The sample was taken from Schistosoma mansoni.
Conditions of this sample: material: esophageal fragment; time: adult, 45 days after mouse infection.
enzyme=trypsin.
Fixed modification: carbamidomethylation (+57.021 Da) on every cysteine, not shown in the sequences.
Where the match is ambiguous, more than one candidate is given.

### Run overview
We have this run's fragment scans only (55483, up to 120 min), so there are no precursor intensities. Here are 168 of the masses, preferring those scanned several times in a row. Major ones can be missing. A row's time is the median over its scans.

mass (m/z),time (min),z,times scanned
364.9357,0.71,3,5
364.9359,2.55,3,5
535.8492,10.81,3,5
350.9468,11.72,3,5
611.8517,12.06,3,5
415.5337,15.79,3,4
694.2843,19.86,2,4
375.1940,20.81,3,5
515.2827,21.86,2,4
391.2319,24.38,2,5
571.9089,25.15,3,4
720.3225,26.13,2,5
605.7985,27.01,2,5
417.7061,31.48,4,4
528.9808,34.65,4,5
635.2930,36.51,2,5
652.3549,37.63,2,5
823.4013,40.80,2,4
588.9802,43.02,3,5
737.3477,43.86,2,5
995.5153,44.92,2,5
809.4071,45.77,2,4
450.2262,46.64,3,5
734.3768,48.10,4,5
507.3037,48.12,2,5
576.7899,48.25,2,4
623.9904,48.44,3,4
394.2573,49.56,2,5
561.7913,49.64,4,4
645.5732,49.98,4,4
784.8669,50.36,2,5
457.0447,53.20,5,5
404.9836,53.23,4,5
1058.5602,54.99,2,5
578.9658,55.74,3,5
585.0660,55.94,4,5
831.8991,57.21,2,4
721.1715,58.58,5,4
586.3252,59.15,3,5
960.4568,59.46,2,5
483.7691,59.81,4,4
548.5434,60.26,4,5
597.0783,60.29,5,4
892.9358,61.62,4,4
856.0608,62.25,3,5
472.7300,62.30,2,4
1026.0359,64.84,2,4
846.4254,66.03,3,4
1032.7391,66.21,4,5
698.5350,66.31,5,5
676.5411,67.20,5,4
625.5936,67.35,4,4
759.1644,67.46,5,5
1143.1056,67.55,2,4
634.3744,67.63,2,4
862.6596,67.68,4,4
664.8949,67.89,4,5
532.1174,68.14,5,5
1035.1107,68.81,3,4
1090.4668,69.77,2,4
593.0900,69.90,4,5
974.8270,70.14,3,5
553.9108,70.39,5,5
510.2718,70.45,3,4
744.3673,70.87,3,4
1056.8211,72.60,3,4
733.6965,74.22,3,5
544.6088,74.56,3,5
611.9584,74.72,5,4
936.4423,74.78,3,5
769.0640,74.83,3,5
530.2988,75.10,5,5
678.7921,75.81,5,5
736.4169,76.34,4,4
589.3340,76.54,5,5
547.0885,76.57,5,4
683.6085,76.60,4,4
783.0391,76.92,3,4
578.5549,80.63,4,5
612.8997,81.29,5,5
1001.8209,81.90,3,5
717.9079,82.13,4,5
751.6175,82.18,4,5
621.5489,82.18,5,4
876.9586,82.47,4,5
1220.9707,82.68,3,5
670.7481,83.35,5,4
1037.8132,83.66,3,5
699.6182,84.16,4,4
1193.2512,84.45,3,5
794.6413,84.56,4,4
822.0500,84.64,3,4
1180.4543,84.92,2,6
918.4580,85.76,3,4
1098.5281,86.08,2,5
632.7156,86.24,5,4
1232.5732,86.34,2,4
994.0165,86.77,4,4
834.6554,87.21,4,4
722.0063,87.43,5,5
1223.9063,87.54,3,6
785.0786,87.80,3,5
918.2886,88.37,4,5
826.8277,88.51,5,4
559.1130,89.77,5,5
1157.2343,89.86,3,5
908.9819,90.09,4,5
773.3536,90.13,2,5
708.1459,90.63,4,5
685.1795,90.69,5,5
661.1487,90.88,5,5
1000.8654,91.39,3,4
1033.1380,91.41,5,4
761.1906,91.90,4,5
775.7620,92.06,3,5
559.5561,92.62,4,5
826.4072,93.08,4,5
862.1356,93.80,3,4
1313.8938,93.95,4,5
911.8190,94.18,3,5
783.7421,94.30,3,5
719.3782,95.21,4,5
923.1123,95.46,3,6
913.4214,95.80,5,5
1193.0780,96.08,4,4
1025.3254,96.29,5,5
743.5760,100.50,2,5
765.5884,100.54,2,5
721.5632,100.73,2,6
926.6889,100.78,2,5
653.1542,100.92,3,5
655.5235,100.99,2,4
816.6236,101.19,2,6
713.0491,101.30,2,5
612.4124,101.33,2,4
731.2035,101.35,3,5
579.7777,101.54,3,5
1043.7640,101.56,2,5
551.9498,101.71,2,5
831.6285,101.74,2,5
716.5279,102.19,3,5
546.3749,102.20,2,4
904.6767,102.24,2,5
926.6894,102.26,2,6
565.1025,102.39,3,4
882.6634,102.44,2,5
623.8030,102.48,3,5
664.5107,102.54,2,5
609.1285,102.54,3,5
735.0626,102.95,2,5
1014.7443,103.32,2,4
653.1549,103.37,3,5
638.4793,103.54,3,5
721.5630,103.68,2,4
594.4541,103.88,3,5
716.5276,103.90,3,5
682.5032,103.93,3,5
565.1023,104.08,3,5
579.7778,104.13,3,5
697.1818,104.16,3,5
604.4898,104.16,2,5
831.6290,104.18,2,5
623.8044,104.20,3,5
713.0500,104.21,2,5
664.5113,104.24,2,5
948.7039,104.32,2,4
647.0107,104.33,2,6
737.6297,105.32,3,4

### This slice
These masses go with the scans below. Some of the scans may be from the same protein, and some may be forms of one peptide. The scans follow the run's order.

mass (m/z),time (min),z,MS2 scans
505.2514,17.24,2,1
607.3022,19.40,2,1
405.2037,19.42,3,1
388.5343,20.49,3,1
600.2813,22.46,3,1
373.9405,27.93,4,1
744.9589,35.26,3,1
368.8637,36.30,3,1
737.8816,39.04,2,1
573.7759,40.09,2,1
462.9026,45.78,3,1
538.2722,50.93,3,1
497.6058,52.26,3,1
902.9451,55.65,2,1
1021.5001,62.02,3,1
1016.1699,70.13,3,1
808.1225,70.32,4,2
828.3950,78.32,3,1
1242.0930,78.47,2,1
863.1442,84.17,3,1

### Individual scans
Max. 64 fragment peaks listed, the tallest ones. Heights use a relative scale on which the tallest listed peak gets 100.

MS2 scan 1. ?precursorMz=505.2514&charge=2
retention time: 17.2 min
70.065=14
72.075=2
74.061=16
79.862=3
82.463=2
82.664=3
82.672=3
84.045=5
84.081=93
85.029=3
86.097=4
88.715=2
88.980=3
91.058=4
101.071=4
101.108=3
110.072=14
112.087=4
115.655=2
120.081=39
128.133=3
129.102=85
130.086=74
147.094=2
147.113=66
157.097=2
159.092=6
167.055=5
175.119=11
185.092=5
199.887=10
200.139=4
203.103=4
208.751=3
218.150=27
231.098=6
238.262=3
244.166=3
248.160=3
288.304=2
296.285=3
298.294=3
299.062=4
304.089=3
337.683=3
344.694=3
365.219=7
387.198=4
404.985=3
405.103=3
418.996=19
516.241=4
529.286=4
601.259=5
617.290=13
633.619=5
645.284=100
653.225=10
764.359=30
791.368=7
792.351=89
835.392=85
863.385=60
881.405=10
Marked peaks: [(74.061, "a1"), (84.045, "immonium E-18"), (84.081, "immonium K-17"), (101.108, "immonium K"), (112.087, "immonium R-17"), (120.081, "immonium F"), (129.102, "y1-18"), (130.086, "y1-17"), (147.113, "y1"), (200.139, "y2-18"), (203.103, "a2"), (218.150, "y2"), (231.098, "b2"), (365.219, "y3"), (387.198, "b3"), (516.241, "b4"), (617.290, "a5"), (645.284, "b5"), (764.359, "a6"), (792.351, "b6"), (835.392, "a7"), (863.385, "b7")]
Potential peptides: {"TEREEFAK": 0.99}
Source protein: Reticulocalbin-3 (G4V611)

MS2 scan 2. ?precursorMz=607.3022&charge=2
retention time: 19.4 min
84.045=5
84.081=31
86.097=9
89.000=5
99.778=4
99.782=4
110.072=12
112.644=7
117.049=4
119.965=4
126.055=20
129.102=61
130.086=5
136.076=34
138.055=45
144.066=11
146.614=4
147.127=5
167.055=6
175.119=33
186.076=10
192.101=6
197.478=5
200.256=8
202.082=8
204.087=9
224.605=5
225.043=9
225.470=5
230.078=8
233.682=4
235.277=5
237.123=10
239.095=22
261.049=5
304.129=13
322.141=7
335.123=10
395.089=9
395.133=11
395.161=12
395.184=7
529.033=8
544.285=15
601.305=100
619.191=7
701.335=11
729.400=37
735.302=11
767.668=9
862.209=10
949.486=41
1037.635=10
Marked peaks: [(84.081, "immonium K-17"), (136.076, "immonium Y"), (175.119, "y1"), (237.123, "a2"), (304.129, "b3-18"), (322.141, "b3"), (544.285, "y5"), (601.305, "y6"), (729.400, "y7"), (949.486, "y9")]
Potential peptides: {"YTGYKGPASNR": 0.99}
Source protein: Putative endoplasmic reticulum oxidoreductin 1 (ERO1) (A0A3Q0KKU1)

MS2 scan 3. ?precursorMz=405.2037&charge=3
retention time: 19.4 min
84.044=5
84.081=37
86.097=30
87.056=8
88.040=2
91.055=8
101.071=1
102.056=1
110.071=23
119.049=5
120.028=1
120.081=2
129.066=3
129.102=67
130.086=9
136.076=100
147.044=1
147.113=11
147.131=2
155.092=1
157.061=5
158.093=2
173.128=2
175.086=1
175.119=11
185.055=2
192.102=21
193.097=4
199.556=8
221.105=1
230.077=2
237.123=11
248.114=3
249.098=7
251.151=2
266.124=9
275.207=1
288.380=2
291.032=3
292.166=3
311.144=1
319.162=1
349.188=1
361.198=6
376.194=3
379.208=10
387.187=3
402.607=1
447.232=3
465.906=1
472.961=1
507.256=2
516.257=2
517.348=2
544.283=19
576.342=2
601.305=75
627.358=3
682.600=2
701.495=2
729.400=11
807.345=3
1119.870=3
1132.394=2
Same neutral mass as scan 2, at another charge and at about the same time. The peaks in common include that scan's y1, y5, y6 and y7.
Marked peaks: [(84.081, "immonium K-17"), (87.056, "immonium N"), (136.076, "immonium Y"), (158.093, "y1-17"), (175.119, "y1"), (237.123, "a2"), (292.166, "YK internal"), (349.188, "GYK internal"), (376.194, "y3"), (447.232, "y4"), (544.283, "y5"), (601.305, "y6"), (729.400, "y7")]
Potential peptides: {"YTGYKGPASNR": 0.99}
Source protein: Putative endoplasmic reticulum oxidoreductin 1 (ERO1) (A0A3Q0KKU1)

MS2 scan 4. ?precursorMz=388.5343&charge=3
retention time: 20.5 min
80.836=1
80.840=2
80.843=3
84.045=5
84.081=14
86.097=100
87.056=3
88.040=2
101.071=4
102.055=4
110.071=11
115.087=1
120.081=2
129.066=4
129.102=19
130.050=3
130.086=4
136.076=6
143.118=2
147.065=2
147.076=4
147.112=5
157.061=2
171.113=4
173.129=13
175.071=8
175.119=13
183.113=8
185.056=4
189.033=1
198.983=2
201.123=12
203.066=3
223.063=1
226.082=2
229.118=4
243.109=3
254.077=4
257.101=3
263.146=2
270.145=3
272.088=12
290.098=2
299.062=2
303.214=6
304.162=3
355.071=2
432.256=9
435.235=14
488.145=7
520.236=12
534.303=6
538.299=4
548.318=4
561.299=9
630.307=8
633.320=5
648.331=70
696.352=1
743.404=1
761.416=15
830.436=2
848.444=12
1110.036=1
Marked peaks: [(84.045, "immonium E-18"), (84.081, "immonium K-17"), (86.097, "immonium L/I"), (88.040, "immonium D"), (102.055, "immonium E"), (129.102, "y1-18"), (130.086, "y1-17"), (147.076, "SS-28 internal"), (147.112, "y1"), (157.061, "SS-18 internal"), (175.071, "SS internal"), (185.056, "DS-18 internal"), (201.123, "a2"), (203.066, "DS internal"), (229.118, "b2"), (272.088, "DSS-18 internal"), (290.098, "DSS internal"), (303.214, "y2"), (432.256, "y3"), (561.299, "y4"), (648.331, "y5"), (743.404, "y6-18"), (761.416, "y6"), (830.436, "y7-18"), (848.444, "y7")]
Potential peptides: {"LDSSLSEERK": 0.99}
Source protein: Putative endoplasmic reticulum oxidoreductin 1 (ERO1) (A0A3Q0KKU1)

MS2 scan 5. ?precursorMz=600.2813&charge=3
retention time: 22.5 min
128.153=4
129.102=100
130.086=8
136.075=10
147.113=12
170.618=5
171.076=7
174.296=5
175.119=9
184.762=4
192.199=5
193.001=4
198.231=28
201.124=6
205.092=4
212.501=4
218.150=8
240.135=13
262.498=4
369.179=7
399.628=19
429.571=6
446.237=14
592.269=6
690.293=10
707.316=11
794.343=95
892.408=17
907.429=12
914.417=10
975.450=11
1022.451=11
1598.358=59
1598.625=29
Marked peaks: [(129.102, "y1-18"), (130.086, "y1-17"), (147.113, "y1"), (201.124, "y2-17"), (218.150, "y2"), (446.237, "y4"), (690.293, "y6-17"), (707.316, "y6"), (794.343, "y7"), (892.408, "b7"), (907.429, "y8"), (1022.451, "y9")]
Potential peptides: {"KFDEKEDISCTNNAK": 0.99}
Source protein: Putative beta-1,4-galactosyltransferase (G4VJK6)

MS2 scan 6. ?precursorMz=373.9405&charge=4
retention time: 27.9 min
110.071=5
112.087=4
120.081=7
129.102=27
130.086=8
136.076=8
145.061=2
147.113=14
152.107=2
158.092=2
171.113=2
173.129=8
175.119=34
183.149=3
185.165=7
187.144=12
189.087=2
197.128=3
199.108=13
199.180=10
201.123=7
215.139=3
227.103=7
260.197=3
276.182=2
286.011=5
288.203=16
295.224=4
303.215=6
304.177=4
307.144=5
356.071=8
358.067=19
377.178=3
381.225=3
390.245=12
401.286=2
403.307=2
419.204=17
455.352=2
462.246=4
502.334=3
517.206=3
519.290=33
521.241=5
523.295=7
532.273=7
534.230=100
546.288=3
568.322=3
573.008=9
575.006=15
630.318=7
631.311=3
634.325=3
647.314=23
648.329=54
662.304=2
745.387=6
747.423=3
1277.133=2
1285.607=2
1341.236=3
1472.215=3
Marked peaks: [(112.087, "immonium R-17"), (120.081, "immonium F"), (158.092, "y1-17"), (171.113, "TP-28 internal"), (175.119, "y1"), (187.144, "LT-28 internal"), (197.128, "LT-18 internal"), (199.108, "TP internal"), (215.139, "LT internal"), (227.103, "PE internal"), (276.182, "a2"), (303.215, "y2"), (304.177, "b2"), (390.245, "y3"), (419.204, "b3"), (517.206, "b4-17"), (519.290, "y4"), (534.230, "b4"), (630.318, "y5-18"), (631.311, "y5-17"), (647.314, "b5"), (648.329, "y5"), (745.387, "y6")]
Potential peptides: {"RFDDLTPEESKR": 0.99}
Source protein: Reticulocalbin-3 (G4V611)

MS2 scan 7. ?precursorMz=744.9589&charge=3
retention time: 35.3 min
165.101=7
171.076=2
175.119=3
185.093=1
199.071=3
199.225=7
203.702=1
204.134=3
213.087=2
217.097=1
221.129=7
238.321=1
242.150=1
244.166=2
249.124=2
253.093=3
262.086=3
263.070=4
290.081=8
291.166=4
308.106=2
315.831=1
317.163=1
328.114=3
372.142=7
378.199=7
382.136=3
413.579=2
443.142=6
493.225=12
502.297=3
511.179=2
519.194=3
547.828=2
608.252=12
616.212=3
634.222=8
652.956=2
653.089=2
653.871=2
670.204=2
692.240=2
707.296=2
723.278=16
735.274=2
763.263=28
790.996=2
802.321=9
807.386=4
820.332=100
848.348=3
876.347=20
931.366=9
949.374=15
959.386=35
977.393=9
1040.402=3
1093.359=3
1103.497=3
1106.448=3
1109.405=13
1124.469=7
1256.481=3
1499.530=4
Marked peaks: [(185.093, "PD-28 internal"), (204.134, "y2"), (213.087, "PD internal"), (221.129, "TF-28 internal"), (249.124, "TF internal"), (253.093, "b2"), (262.086, "CE-28 internal"), (290.081, "CE internal"), (291.166, "y3"), (308.106, "FC internal"), (328.114, "PDD internal"), (372.142, "b3-18"), (378.199, "y4"), (382.136, "b6^2"), (443.142, "PDDD internal"), (493.225, "y5"), (511.179, "HEDE internal"), (519.194, "b4"), (608.252, "y6"), (616.212, "b5-18"), (634.222, "b5"), (723.278, "y7"), (735.274, "a6"), (763.263, "b6"), (802.321, "y8-18"), (820.332, "y8"), (848.348, "a7"), (876.347, "b7"), (931.366, "y9-18"), (949.374, "y9"), (959.386, "b8-18"), (977.393, "b8"), (1106.448, "b9-18"), (1109.405, "y10"), (1124.469, "b9"), (1256.481, "y11")]
Potential peptides: {"HDHEDELTFCEPDDDSSGK": 0.99}
Source protein: Putative endoplasmic reticulum oxidoreductin 1 (ERO1) (A0A3Q0KKU1)

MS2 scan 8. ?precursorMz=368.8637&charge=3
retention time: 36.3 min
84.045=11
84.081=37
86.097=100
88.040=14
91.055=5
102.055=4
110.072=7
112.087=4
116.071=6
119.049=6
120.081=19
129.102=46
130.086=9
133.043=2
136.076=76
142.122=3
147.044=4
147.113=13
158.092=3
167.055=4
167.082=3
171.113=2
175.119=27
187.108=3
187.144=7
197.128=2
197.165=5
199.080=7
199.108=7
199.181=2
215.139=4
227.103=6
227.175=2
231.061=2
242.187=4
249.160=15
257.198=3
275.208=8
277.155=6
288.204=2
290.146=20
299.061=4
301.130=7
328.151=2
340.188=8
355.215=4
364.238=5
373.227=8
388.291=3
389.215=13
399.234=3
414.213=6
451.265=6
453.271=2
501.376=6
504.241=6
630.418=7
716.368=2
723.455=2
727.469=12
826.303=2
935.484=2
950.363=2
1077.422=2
Marked peaks: [(84.081, "immonium K-17"), (86.097, "immonium L/I"), (88.040, "immonium D"), (112.087, "immonium R-17"), (158.092, "y1-17"), (175.119, "y1"), (290.146, "y2"), (301.130, "y5-18^2"), (355.215, "b3-18"), (373.227, "b3"), (389.215, "y3"), (414.213, "y7-18^2"), (504.241, "y4"), (716.368, "b6")]
Potential peptides: {"KMLLDDVDR": 0.98}
Source protein: Reticulocalbin-3 (G4V611)
Probably mixed in: YLTPEIIKK/3 at m/z 368.89, with y1 147.113, y2 275.208, b2 277.155, y3 388.291, y4 501.376, y5 630.418, y6 727.469

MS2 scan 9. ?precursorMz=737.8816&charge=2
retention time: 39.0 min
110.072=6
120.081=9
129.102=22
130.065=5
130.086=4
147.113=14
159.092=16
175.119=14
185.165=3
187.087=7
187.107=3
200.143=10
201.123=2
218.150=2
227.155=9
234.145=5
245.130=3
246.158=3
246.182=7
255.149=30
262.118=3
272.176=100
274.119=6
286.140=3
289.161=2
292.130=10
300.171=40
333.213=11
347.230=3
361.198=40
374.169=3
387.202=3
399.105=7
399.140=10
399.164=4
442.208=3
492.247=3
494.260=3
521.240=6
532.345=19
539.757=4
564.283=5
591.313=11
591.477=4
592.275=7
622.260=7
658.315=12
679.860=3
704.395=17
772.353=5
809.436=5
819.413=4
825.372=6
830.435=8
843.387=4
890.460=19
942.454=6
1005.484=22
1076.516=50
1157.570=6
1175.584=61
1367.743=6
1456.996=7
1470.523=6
Marked peaks: [(129.102, "y1-18"), (130.086, "y1-17"), (147.113, "y1"), (159.092, "immonium W"), (201.123, "LS internal"), (234.145, "y2"), (272.176, "a2"), (286.140, "VAD internal"), (300.171, "b2"), (347.230, "y3"), (532.345, "y5"), (704.395, "y7"), (819.413, "y8"), (890.460, "y9"), (1005.484, "y10"), (1076.516, "y11"), (1157.570, "y12-18"), (1175.584, "y12")]
Potential peptides: {"WIVADADGDGKLSK": 0.99}
Source protein: Reticulocalbin-3 (G4V611)

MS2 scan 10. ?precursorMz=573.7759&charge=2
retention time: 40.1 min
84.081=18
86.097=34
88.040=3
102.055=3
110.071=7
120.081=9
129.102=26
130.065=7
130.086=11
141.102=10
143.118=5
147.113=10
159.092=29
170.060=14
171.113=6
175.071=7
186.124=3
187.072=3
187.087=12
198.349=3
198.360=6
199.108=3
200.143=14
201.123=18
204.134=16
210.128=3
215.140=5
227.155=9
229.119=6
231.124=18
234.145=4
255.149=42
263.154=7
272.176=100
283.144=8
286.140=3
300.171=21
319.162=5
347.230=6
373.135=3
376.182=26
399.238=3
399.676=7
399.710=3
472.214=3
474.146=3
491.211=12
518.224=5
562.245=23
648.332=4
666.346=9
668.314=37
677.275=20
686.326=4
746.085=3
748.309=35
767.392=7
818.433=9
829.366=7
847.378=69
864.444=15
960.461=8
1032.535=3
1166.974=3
Against scan 9, this peptide measures about 328.21 Da lighter. Shared peaks include scan 9's b2 and y1. Shifted by that mass: that scan's y5 to 204.134 (y2 here), y7 to 376.182 (y4 here), y8 to 491.211 (y5 here), y9 to 562.245 (y6 here), y10 to 677.275 (y7 here).
Marked peaks: [(84.081, "immonium K-17"), (86.097, "immonium L/I"), (88.040, "immonium D"), (129.102, "y1-18"), (130.086, "y1-17"), (143.118, "VA-28 internal"), (147.113, "y1"), (159.092, "immonium W"), (171.113, "VA internal"), (186.124, "y2-18"), (187.072, "AD internal"), (204.134, "y2"), (272.176, "a2"), (286.140, "VAD internal"), (300.171, "b2"), (319.162, "y3"), (373.135, "ADAD internal"), (376.182, "y4"), (399.238, "b3"), (491.211, "y5"), (562.245, "y6"), (677.275, "y7"), (748.309, "y8"), (829.366, "y9-18"), (847.378, "y9"), (960.461, "y10")]
Potential peptides: {"WIVADADGDGK": 0.99}
Source protein: Reticulocalbin-3 (G4V611)
Probably mixed in: DSAFKHPAPTFGDLSK/3 at m/z 573.29, with y2 234.145, y3 347.230, y6 666.346, b6 686.326, y7 767.392, y8 864.444, y10 1032.535

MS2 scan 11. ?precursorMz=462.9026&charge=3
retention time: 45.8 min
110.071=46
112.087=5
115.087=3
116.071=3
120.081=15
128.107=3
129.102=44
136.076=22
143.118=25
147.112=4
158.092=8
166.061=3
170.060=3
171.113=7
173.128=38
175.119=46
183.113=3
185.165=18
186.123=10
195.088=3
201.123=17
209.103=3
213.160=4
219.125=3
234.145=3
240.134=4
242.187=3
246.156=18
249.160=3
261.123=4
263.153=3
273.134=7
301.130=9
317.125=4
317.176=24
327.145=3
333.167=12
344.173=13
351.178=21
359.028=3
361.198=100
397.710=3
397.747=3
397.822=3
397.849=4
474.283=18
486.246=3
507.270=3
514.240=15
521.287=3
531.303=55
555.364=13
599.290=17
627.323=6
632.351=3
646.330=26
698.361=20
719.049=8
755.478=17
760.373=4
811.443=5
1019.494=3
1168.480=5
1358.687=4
Marked peaks: [(110.071, "immonium H"), (112.087, "immonium R-17"), (136.076, "immonium Y"), (143.118, "GL-28 internal"), (158.092, "y1-17"), (171.113, "GL internal"), (175.119, "y1"), (186.123, "a2"), (273.134, "HY-28 internal"), (301.130, "HY internal"), (333.167, "b3-18"), (344.173, "y2-17"), (351.178, "b3"), (361.198, "y2"), (474.283, "y3"), (486.246, "a4"), (514.240, "b4"), (531.303, "y4"), (627.323, "b5"), (646.330, "y5"), (760.373, "y6"), (1019.494, "y8-17")]
Potential peptides: {"NVHYLNDGLWR": 0.99}
Source protein: Putative beta-1,4-galactosyltransferase (G4VJK6)

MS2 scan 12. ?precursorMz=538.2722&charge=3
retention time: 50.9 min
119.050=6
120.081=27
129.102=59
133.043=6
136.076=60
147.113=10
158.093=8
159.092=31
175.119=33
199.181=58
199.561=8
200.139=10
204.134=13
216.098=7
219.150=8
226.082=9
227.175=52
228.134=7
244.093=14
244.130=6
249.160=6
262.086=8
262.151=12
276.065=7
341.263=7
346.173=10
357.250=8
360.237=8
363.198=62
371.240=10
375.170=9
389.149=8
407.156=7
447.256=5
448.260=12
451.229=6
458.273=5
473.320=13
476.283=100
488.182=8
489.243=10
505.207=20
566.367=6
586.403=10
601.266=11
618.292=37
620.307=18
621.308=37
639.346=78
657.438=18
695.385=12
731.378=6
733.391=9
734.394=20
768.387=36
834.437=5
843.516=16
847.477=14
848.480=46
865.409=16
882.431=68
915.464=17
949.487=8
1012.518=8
Marked peaks: [(136.076, "immonium Y"), (158.093, "y1-17"), (175.119, "y1"), (199.181, "LL-28 internal"), (200.139, "NL-28 internal"), (216.098, "NE-28 internal"), (226.082, "NE-18 internal"), (227.175, "LL internal"), (228.134, "NL internal"), (244.093, "NE internal"), (244.130, "b2"), (262.086, "M(+15.99)N internal"), (262.151, "y2"), (346.173, "y3-17"), (363.198, "y3"), (375.170, "M(+15.99)NL internal"), (407.156, "NEY internal"), (458.273, "y4-18"), (476.283, "y4"), (488.182, "b4-17"), (505.207, "b4"), (601.266, "b5-17"), (618.292, "b5"), (639.346, "y5"), (731.378, "b6"), (768.387, "y6"), (865.409, "y7-17"), (882.431, "y7")]
Potential peptides: {"DKM(+15.99)NLLNEYLTSR": 0.98}
Source protein: Secreted protein (A0A5K4F4B1)

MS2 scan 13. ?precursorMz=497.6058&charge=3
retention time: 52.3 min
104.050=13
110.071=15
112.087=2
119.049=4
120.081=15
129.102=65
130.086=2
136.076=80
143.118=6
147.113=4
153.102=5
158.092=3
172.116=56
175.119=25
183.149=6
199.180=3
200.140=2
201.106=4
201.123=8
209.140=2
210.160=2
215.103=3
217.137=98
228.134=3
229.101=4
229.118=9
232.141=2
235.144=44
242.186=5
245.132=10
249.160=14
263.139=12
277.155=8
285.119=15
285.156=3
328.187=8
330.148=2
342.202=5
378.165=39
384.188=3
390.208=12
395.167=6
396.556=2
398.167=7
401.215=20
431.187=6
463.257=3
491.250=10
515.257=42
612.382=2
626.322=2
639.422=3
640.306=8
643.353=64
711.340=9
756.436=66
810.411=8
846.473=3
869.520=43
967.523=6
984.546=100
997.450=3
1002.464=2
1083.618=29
Marked peaks: [(112.087, "immonium R-17"), (136.076, "immonium Y"), (158.092, "y1-17"), (175.119, "y1"), (201.123, "DL-28 internal"), (215.103, "VD internal"), (217.137, "a2"), (229.118, "DL internal"), (235.144, "YV-28 internal"), (242.186, "LK internal"), (245.132, "b2"), (249.160, "IY-28 internal"), (263.139, "YV internal"), (277.155, "IY internal"), (328.187, "VDL internal"), (342.202, "DLL internal"), (378.165, "YVD internal"), (384.188, "y3-17"), (401.215, "y3"), (491.250, "IYVD internal"), (515.257, "y4"), (626.322, "y5-17"), (643.353, "y5"), (756.436, "y6"), (869.520, "y7"), (967.523, "y8-17"), (984.546, "y8"), (1083.618, "y9")]
Potential peptides: {"MIYVDLLKNPER": 0.99}
Source protein: Putative endoplasmic reticulum oxidoreductin 1 (ERO1) (A0A3Q0KKU1)

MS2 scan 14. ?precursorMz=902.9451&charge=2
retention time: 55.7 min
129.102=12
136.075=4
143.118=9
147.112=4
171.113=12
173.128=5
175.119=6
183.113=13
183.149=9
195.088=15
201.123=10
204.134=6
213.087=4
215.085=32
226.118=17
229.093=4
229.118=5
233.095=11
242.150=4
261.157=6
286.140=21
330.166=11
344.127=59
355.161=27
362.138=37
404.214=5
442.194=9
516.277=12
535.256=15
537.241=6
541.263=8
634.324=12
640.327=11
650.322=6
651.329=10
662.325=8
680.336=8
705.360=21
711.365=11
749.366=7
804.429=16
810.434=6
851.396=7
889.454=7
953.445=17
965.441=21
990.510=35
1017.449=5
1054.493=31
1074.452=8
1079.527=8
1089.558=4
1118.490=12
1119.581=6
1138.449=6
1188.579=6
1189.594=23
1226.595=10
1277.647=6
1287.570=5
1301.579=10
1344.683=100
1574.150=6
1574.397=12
Marked peaks: [(129.102, "y1-18"), (143.118, "VA-28 internal"), (147.112, "y1"), (171.113, "VA internal"), (201.123, "EV-28 internal"), (204.134, "y2"), (215.085, "b2-18"), (226.118, "PQ internal"), (229.118, "EV internal"), (233.095, "b2"), (330.166, "TEV internal"), (344.127, "b3-18"), (355.161, "PQE internal"), (362.138, "b3"), (404.214, "y4"), (442.194, "PQES internal"), (535.256, "y5"), (541.263, "PQESV internal"), (634.324, "y6"), (640.327, "PQESVV internal"), (705.360, "y7"), (804.429, "y8"), (1119.581, "y11"), (1344.683, "y13")]
Potential peptides: {"MTEVPQESVVAVMAEGK": 0.99}
Source protein: Putative beta-1,4-galactosyltransferase (G4VJK6)
Probably mixed in: GHLDNISNNLFIGAVNEENNEM(+15.99)NK/3 at m/z 901.42, with b2 195.088, y2 261.157, b5 537.241, b6 650.322, b8 851.396, b9 965.441

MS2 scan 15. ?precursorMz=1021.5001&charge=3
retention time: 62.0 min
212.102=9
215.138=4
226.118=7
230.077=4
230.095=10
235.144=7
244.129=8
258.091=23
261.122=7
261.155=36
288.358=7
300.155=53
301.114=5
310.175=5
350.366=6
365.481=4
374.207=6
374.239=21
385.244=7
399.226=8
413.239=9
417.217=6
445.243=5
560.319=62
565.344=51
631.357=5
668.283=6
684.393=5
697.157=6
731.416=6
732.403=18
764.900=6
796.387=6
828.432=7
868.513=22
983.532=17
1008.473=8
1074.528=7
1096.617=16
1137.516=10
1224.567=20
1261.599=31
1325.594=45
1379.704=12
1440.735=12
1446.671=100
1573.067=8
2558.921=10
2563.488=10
Marked peaks: [(215.138, "IT internal"), (230.077, "ND internal"), (244.129, "y2-17"), (261.155, "y2"), (300.155, "b3"), (301.114, "DGQ internal"), (374.239, "y3"), (385.244, "a4"), (399.226, "GEIV internal"), (413.239, "b4"), (560.319, "y4"), (631.357, "y5"), (732.403, "y6"), (868.513, "b8"), (983.532, "b9"), (1008.473, "y8"), (1096.617, "b10"), (1137.516, "y9"), (1224.567, "y10"), (1261.599, "y11-64"), (1325.594, "y11")]
Potential peptides: {"LGEIVDKIDLNNDGQITSEEM(+15.99)TAWINK": 0.99}
Source protein: Reticulocalbin-3 (G4V611)

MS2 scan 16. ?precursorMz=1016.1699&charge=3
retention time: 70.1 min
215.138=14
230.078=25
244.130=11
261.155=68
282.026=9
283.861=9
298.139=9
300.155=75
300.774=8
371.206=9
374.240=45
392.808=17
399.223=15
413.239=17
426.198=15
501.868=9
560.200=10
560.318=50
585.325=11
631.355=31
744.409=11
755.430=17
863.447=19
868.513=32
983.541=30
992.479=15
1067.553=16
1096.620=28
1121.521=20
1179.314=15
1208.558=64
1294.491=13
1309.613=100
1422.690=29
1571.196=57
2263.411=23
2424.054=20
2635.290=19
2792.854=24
Relative to scan 15, the neutral mass is about 15.99 Da lighter. Recurring here: that scan's b4, b8, b9, b10, y2, y3, y4 and y5. Moved by the same mass: that scan's y8 to 992.479, y9 to 1121.521, y10 to 1208.558, y11 to 1309.613.
Marked peaks: [(215.138, "IT internal"), (230.078, "ND internal"), (244.130, "y2-17"), (261.155, "y2"), (300.155, "b3"), (371.206, "AWI internal"), (374.240, "y3"), (399.223, "GEIV internal"), (413.239, "b4"), (560.318, "y4"), (631.355, "y5"), (755.430, "b7"), (863.447, "y7"), (868.513, "b8"), (983.541, "b9"), (992.479, "y8"), (1096.620, "b10"), (1121.521, "y9"), (1208.558, "y10"), (1309.613, "y11"), (1422.690, "y12")]
Potential peptides: {"LGEIVDKIDLNNDGQITSEEMTAWINK": 0.99}
Source protein: Reticulocalbin-3 (G4V611)

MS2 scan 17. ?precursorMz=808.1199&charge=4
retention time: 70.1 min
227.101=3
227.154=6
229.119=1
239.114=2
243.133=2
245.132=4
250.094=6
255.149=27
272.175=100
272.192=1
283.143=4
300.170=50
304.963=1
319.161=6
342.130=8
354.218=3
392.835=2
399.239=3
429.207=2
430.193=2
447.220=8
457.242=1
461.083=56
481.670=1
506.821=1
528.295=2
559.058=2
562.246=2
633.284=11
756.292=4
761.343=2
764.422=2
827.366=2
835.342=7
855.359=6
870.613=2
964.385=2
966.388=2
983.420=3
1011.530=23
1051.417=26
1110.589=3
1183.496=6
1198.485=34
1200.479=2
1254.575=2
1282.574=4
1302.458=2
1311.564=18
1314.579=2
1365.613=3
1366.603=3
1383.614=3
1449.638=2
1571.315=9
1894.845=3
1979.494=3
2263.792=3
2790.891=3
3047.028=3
Marked peaks: [(227.101, "PE internal"), (229.119, "EV internal"), (239.114, "TH internal"), (272.175, "a2"), (300.170, "b2"), (319.161, "y3"), (342.130, "PED internal"), (399.239, "b3"), (429.207, "y4-18"), (430.193, "y4-17"), (447.220, "y4"), (562.246, "y5"), (633.284, "y6"), (756.292, "PEDYNH internal"), (835.342, "y8"), (964.385, "y9"), (1051.417, "y10"), (1198.485, "y11"), (1311.564, "y12"), (1383.614, "b24-17^2")]
Potential peptides: {"WIVPEDYNHVQAEVTHLFSESDADQDGK": 0.90}
Source protein: Reticulocalbin-3 (G4V611)

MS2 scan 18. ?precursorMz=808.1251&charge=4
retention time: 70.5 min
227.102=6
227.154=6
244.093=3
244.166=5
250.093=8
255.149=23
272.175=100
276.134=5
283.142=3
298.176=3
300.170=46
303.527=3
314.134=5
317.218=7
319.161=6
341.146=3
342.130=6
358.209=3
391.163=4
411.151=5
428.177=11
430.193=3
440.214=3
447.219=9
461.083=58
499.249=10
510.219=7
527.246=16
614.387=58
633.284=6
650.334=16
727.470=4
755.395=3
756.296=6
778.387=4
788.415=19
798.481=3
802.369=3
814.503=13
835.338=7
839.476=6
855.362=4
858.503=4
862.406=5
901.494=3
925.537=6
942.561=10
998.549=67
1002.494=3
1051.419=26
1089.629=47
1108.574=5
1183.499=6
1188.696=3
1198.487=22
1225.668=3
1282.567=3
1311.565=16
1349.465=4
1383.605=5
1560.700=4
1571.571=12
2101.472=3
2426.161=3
Same precursor as scan 17 and at about the same time. Recurring here: scan 17's b2, y3, y4, y6, y8, y10, y11 and y12.
Marked peaks: [(272.175, "a2"), (300.170, "b2"), (319.161, "y3"), (342.130, "PED internal"), (430.193, "y4-17"), (447.219, "y4"), (633.284, "y6"), (756.296, "PEDYNH internal"), (835.338, "y8"), (1051.419, "y10"), (1198.487, "y11"), (1311.565, "y12")]
Potential peptides: {"WIVPEDYNHVQAEVTHLFSESDADQDGK": 0.90}
Source protein: Reticulocalbin-3 (G4V611)

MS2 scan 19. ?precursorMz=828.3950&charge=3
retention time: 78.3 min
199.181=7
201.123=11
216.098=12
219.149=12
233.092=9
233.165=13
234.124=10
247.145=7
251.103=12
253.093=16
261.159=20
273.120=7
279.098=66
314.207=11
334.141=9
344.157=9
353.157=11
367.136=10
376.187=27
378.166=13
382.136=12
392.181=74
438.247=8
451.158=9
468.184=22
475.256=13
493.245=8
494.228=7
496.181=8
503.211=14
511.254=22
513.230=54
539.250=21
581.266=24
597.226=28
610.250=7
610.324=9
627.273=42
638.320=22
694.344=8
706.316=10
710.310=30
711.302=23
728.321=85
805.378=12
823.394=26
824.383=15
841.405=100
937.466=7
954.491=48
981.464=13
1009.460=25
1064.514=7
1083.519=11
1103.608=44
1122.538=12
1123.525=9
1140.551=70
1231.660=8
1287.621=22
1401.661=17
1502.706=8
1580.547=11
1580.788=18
Marked peaks: [(216.098, "SQ internal"), (219.149, "FV-28 internal"), (233.165, "LF-28 internal"), (247.145, "FV internal"), (251.103, "a2"), (253.093, "HD internal"), (261.159, "LF internal"), (273.120, "GSQ internal"), (279.098, "b2"), (334.141, "FGE internal"), (344.157, "GSQA internal"), (353.157, "TNH internal"), (367.136, "NHD internal"), (376.187, "DLF internal"), (382.136, "HDE internal"), (392.181, "b3"), (468.184, "TNHD internal"), (475.256, "DLFV internal"), (496.181, "NHDE internal"), (511.254, "a4"), (513.230, "y4"), (539.250, "b4"), (610.250, "y5-17"), (610.324, "a5"), (627.273, "y5"), (638.320, "b5"), (710.310, "y6-18"), (728.321, "y6"), (823.394, "y7-18"), (824.383, "y7-17"), (841.405, "y7"), (937.466, "y8-17"), (954.491, "y8"), (981.464, "b9"), (1064.514, "b10-18"), (1122.538, "y10-18"), (1123.525, "y10-17"), (1140.551, "y10"), (1287.621, "y11"), (1401.661, "y12"), (1502.706, "y13")]
Potential peptides: {"YDLFVGSQATNFGEILTNHDEL": 0.99}
Source protein: Reticulocalbin-3 (G4V611)

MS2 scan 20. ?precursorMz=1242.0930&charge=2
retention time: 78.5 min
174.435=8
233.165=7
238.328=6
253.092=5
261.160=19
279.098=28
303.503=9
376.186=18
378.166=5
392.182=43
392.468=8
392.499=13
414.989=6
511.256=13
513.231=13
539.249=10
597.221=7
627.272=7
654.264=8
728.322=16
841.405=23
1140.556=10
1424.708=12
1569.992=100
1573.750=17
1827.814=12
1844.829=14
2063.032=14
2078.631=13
The same neutral mass as scan 19, in a different charge state and at about the same time. Recurring here: that scan's b2, b3, b4, y4, y5, y6, y7 and y10.
Marked peaks: [(279.098, "b2"), (376.186, "DLF internal"), (392.182, "b3"), (511.256, "a4"), (513.231, "y4"), (539.249, "b4"), (627.272, "y5"), (728.322, "y6"), (841.405, "y7"), (1140.556, "y10"), (1573.750, "y14")]
Potential peptides: {"YDLFVGSQATNFGEILTNHDEL": 0.90}
Source protein: Reticulocalbin-3 (G4V611)

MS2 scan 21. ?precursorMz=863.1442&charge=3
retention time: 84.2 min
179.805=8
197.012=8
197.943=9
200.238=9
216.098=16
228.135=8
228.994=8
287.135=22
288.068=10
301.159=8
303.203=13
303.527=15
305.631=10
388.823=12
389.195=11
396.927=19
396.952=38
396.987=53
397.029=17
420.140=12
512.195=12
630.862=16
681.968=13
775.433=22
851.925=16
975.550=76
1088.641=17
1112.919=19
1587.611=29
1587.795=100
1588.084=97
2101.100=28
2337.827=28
Marked peaks: [(216.098, "b2"), (228.135, "AVG internal"), (287.135, "b3"), (303.203, "y3"), (775.433, "y8"), (975.550, "y10"), (1088.641, "y11")]
Potential peptides: {"TNALAVGITLLSTDEILSTNSGIGVK": 0.60, "something unlisted": 0.40}
Source protein: Putative beta-1,4-galactosyltransferase (G4VJK6), if the peptide is right

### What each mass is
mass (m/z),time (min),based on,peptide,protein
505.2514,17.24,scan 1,TEREEFAK,Reticulocalbin-3 (G4V611)
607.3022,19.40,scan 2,YTGYKGPASNR,Putative endoplasmic reticulum oxidoreductin 1 (ERO1) (A0A3Q0KKU1)
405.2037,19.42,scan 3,YTGYKGPASNR,Putative endoplasmic reticulum oxidoreductin 1 (ERO1) (A0A3Q0KKU1)
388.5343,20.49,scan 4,LDSSLSEERK,Putative endoplasmic reticulum oxidoreductin 1 (ERO1) (A0A3Q0KKU1)
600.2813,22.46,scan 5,KFDEKEDISCTNNAK,"Putative beta-1,4-galactosyltransferase (G4VJK6)"
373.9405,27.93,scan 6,RFDDLTPEESKR,Reticulocalbin-3 (G4V611)
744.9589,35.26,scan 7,HDHEDELTFCEPDDDSSGK,Putative endoplasmic reticulum oxidoreductin 1 (ERO1) (A0A3Q0KKU1)
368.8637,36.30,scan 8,KMLLDDVDR,Reticulocalbin-3 (G4V611)
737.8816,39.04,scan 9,WIVADADGDGKLSK,Reticulocalbin-3 (G4V611)
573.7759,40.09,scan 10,WIVADADGDGK,Reticulocalbin-3 (G4V611)
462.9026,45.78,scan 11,NVHYLNDGLWR,"Putative beta-1,4-galactosyltransferase (G4VJK6)"
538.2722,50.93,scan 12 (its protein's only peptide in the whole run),DKM(+15.99)NLLNEYLTSR,Secreted protein (A0A5K4F4B1) (rests on one peptide)
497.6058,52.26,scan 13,MIYVDLLKNPER,Putative endoplasmic reticulum oxidoreductin 1 (ERO1) (A0A3Q0KKU1)
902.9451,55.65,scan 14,MTEVPQESVVAVMAEGK,"Putative beta-1,4-galactosyltransferase (G4VJK6)"
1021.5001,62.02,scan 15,LGEIVDKIDLNNDGQITSEEM(+15.99)TAWINK,Reticulocalbin-3 (G4V611)
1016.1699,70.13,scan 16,LGEIVDKIDLNNDGQITSEEMTAWINK,Reticulocalbin-3 (G4V611)
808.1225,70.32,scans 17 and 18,WIVPEDYNHVQAEVTHLFSESDADQDGK,Reticulocalbin-3 (G4V611)
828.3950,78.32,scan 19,YDLFVGSQATNFGEILTNHDEL,Reticulocalbin-3 (G4V611)
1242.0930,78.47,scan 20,YDLFVGSQATNFGEILTNHDEL,Reticulocalbin-3 (G4V611)
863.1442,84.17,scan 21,TNALAVGITLLSTDEILSTNSGIGVK (uncertain),"Putative beta-1,4-galactosyltransferase (G4VJK6), if the peptide is right"

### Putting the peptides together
- Scans 1, 6, 8, 9, 10, 15, 16, 17, 18, 19 and 20: 8 peptides of Reticulocalbin-3 (G4V611). These scans cover residues 62-73, 75-101, 105-113, 161-174, 234-241, 259-286 and 296-317 of its 317 residues.
- Scans 2, 3, 4, 7 and 13: 4 peptides of Putative endoplasmic reticulum oxidoreductin 1 (ERO1) (A0A3Q0KKU1). These scans cover residues 137-146 and 155-196 of its 473 residues.
- Scans 5, 11 and 14: 3 peptides of Putative beta-1,4-galactosyltransferase (G4VJK6). These scans cover residues 4-18, 124-140 and 167-177 of its 182 residues. Scan 21 may belong here too.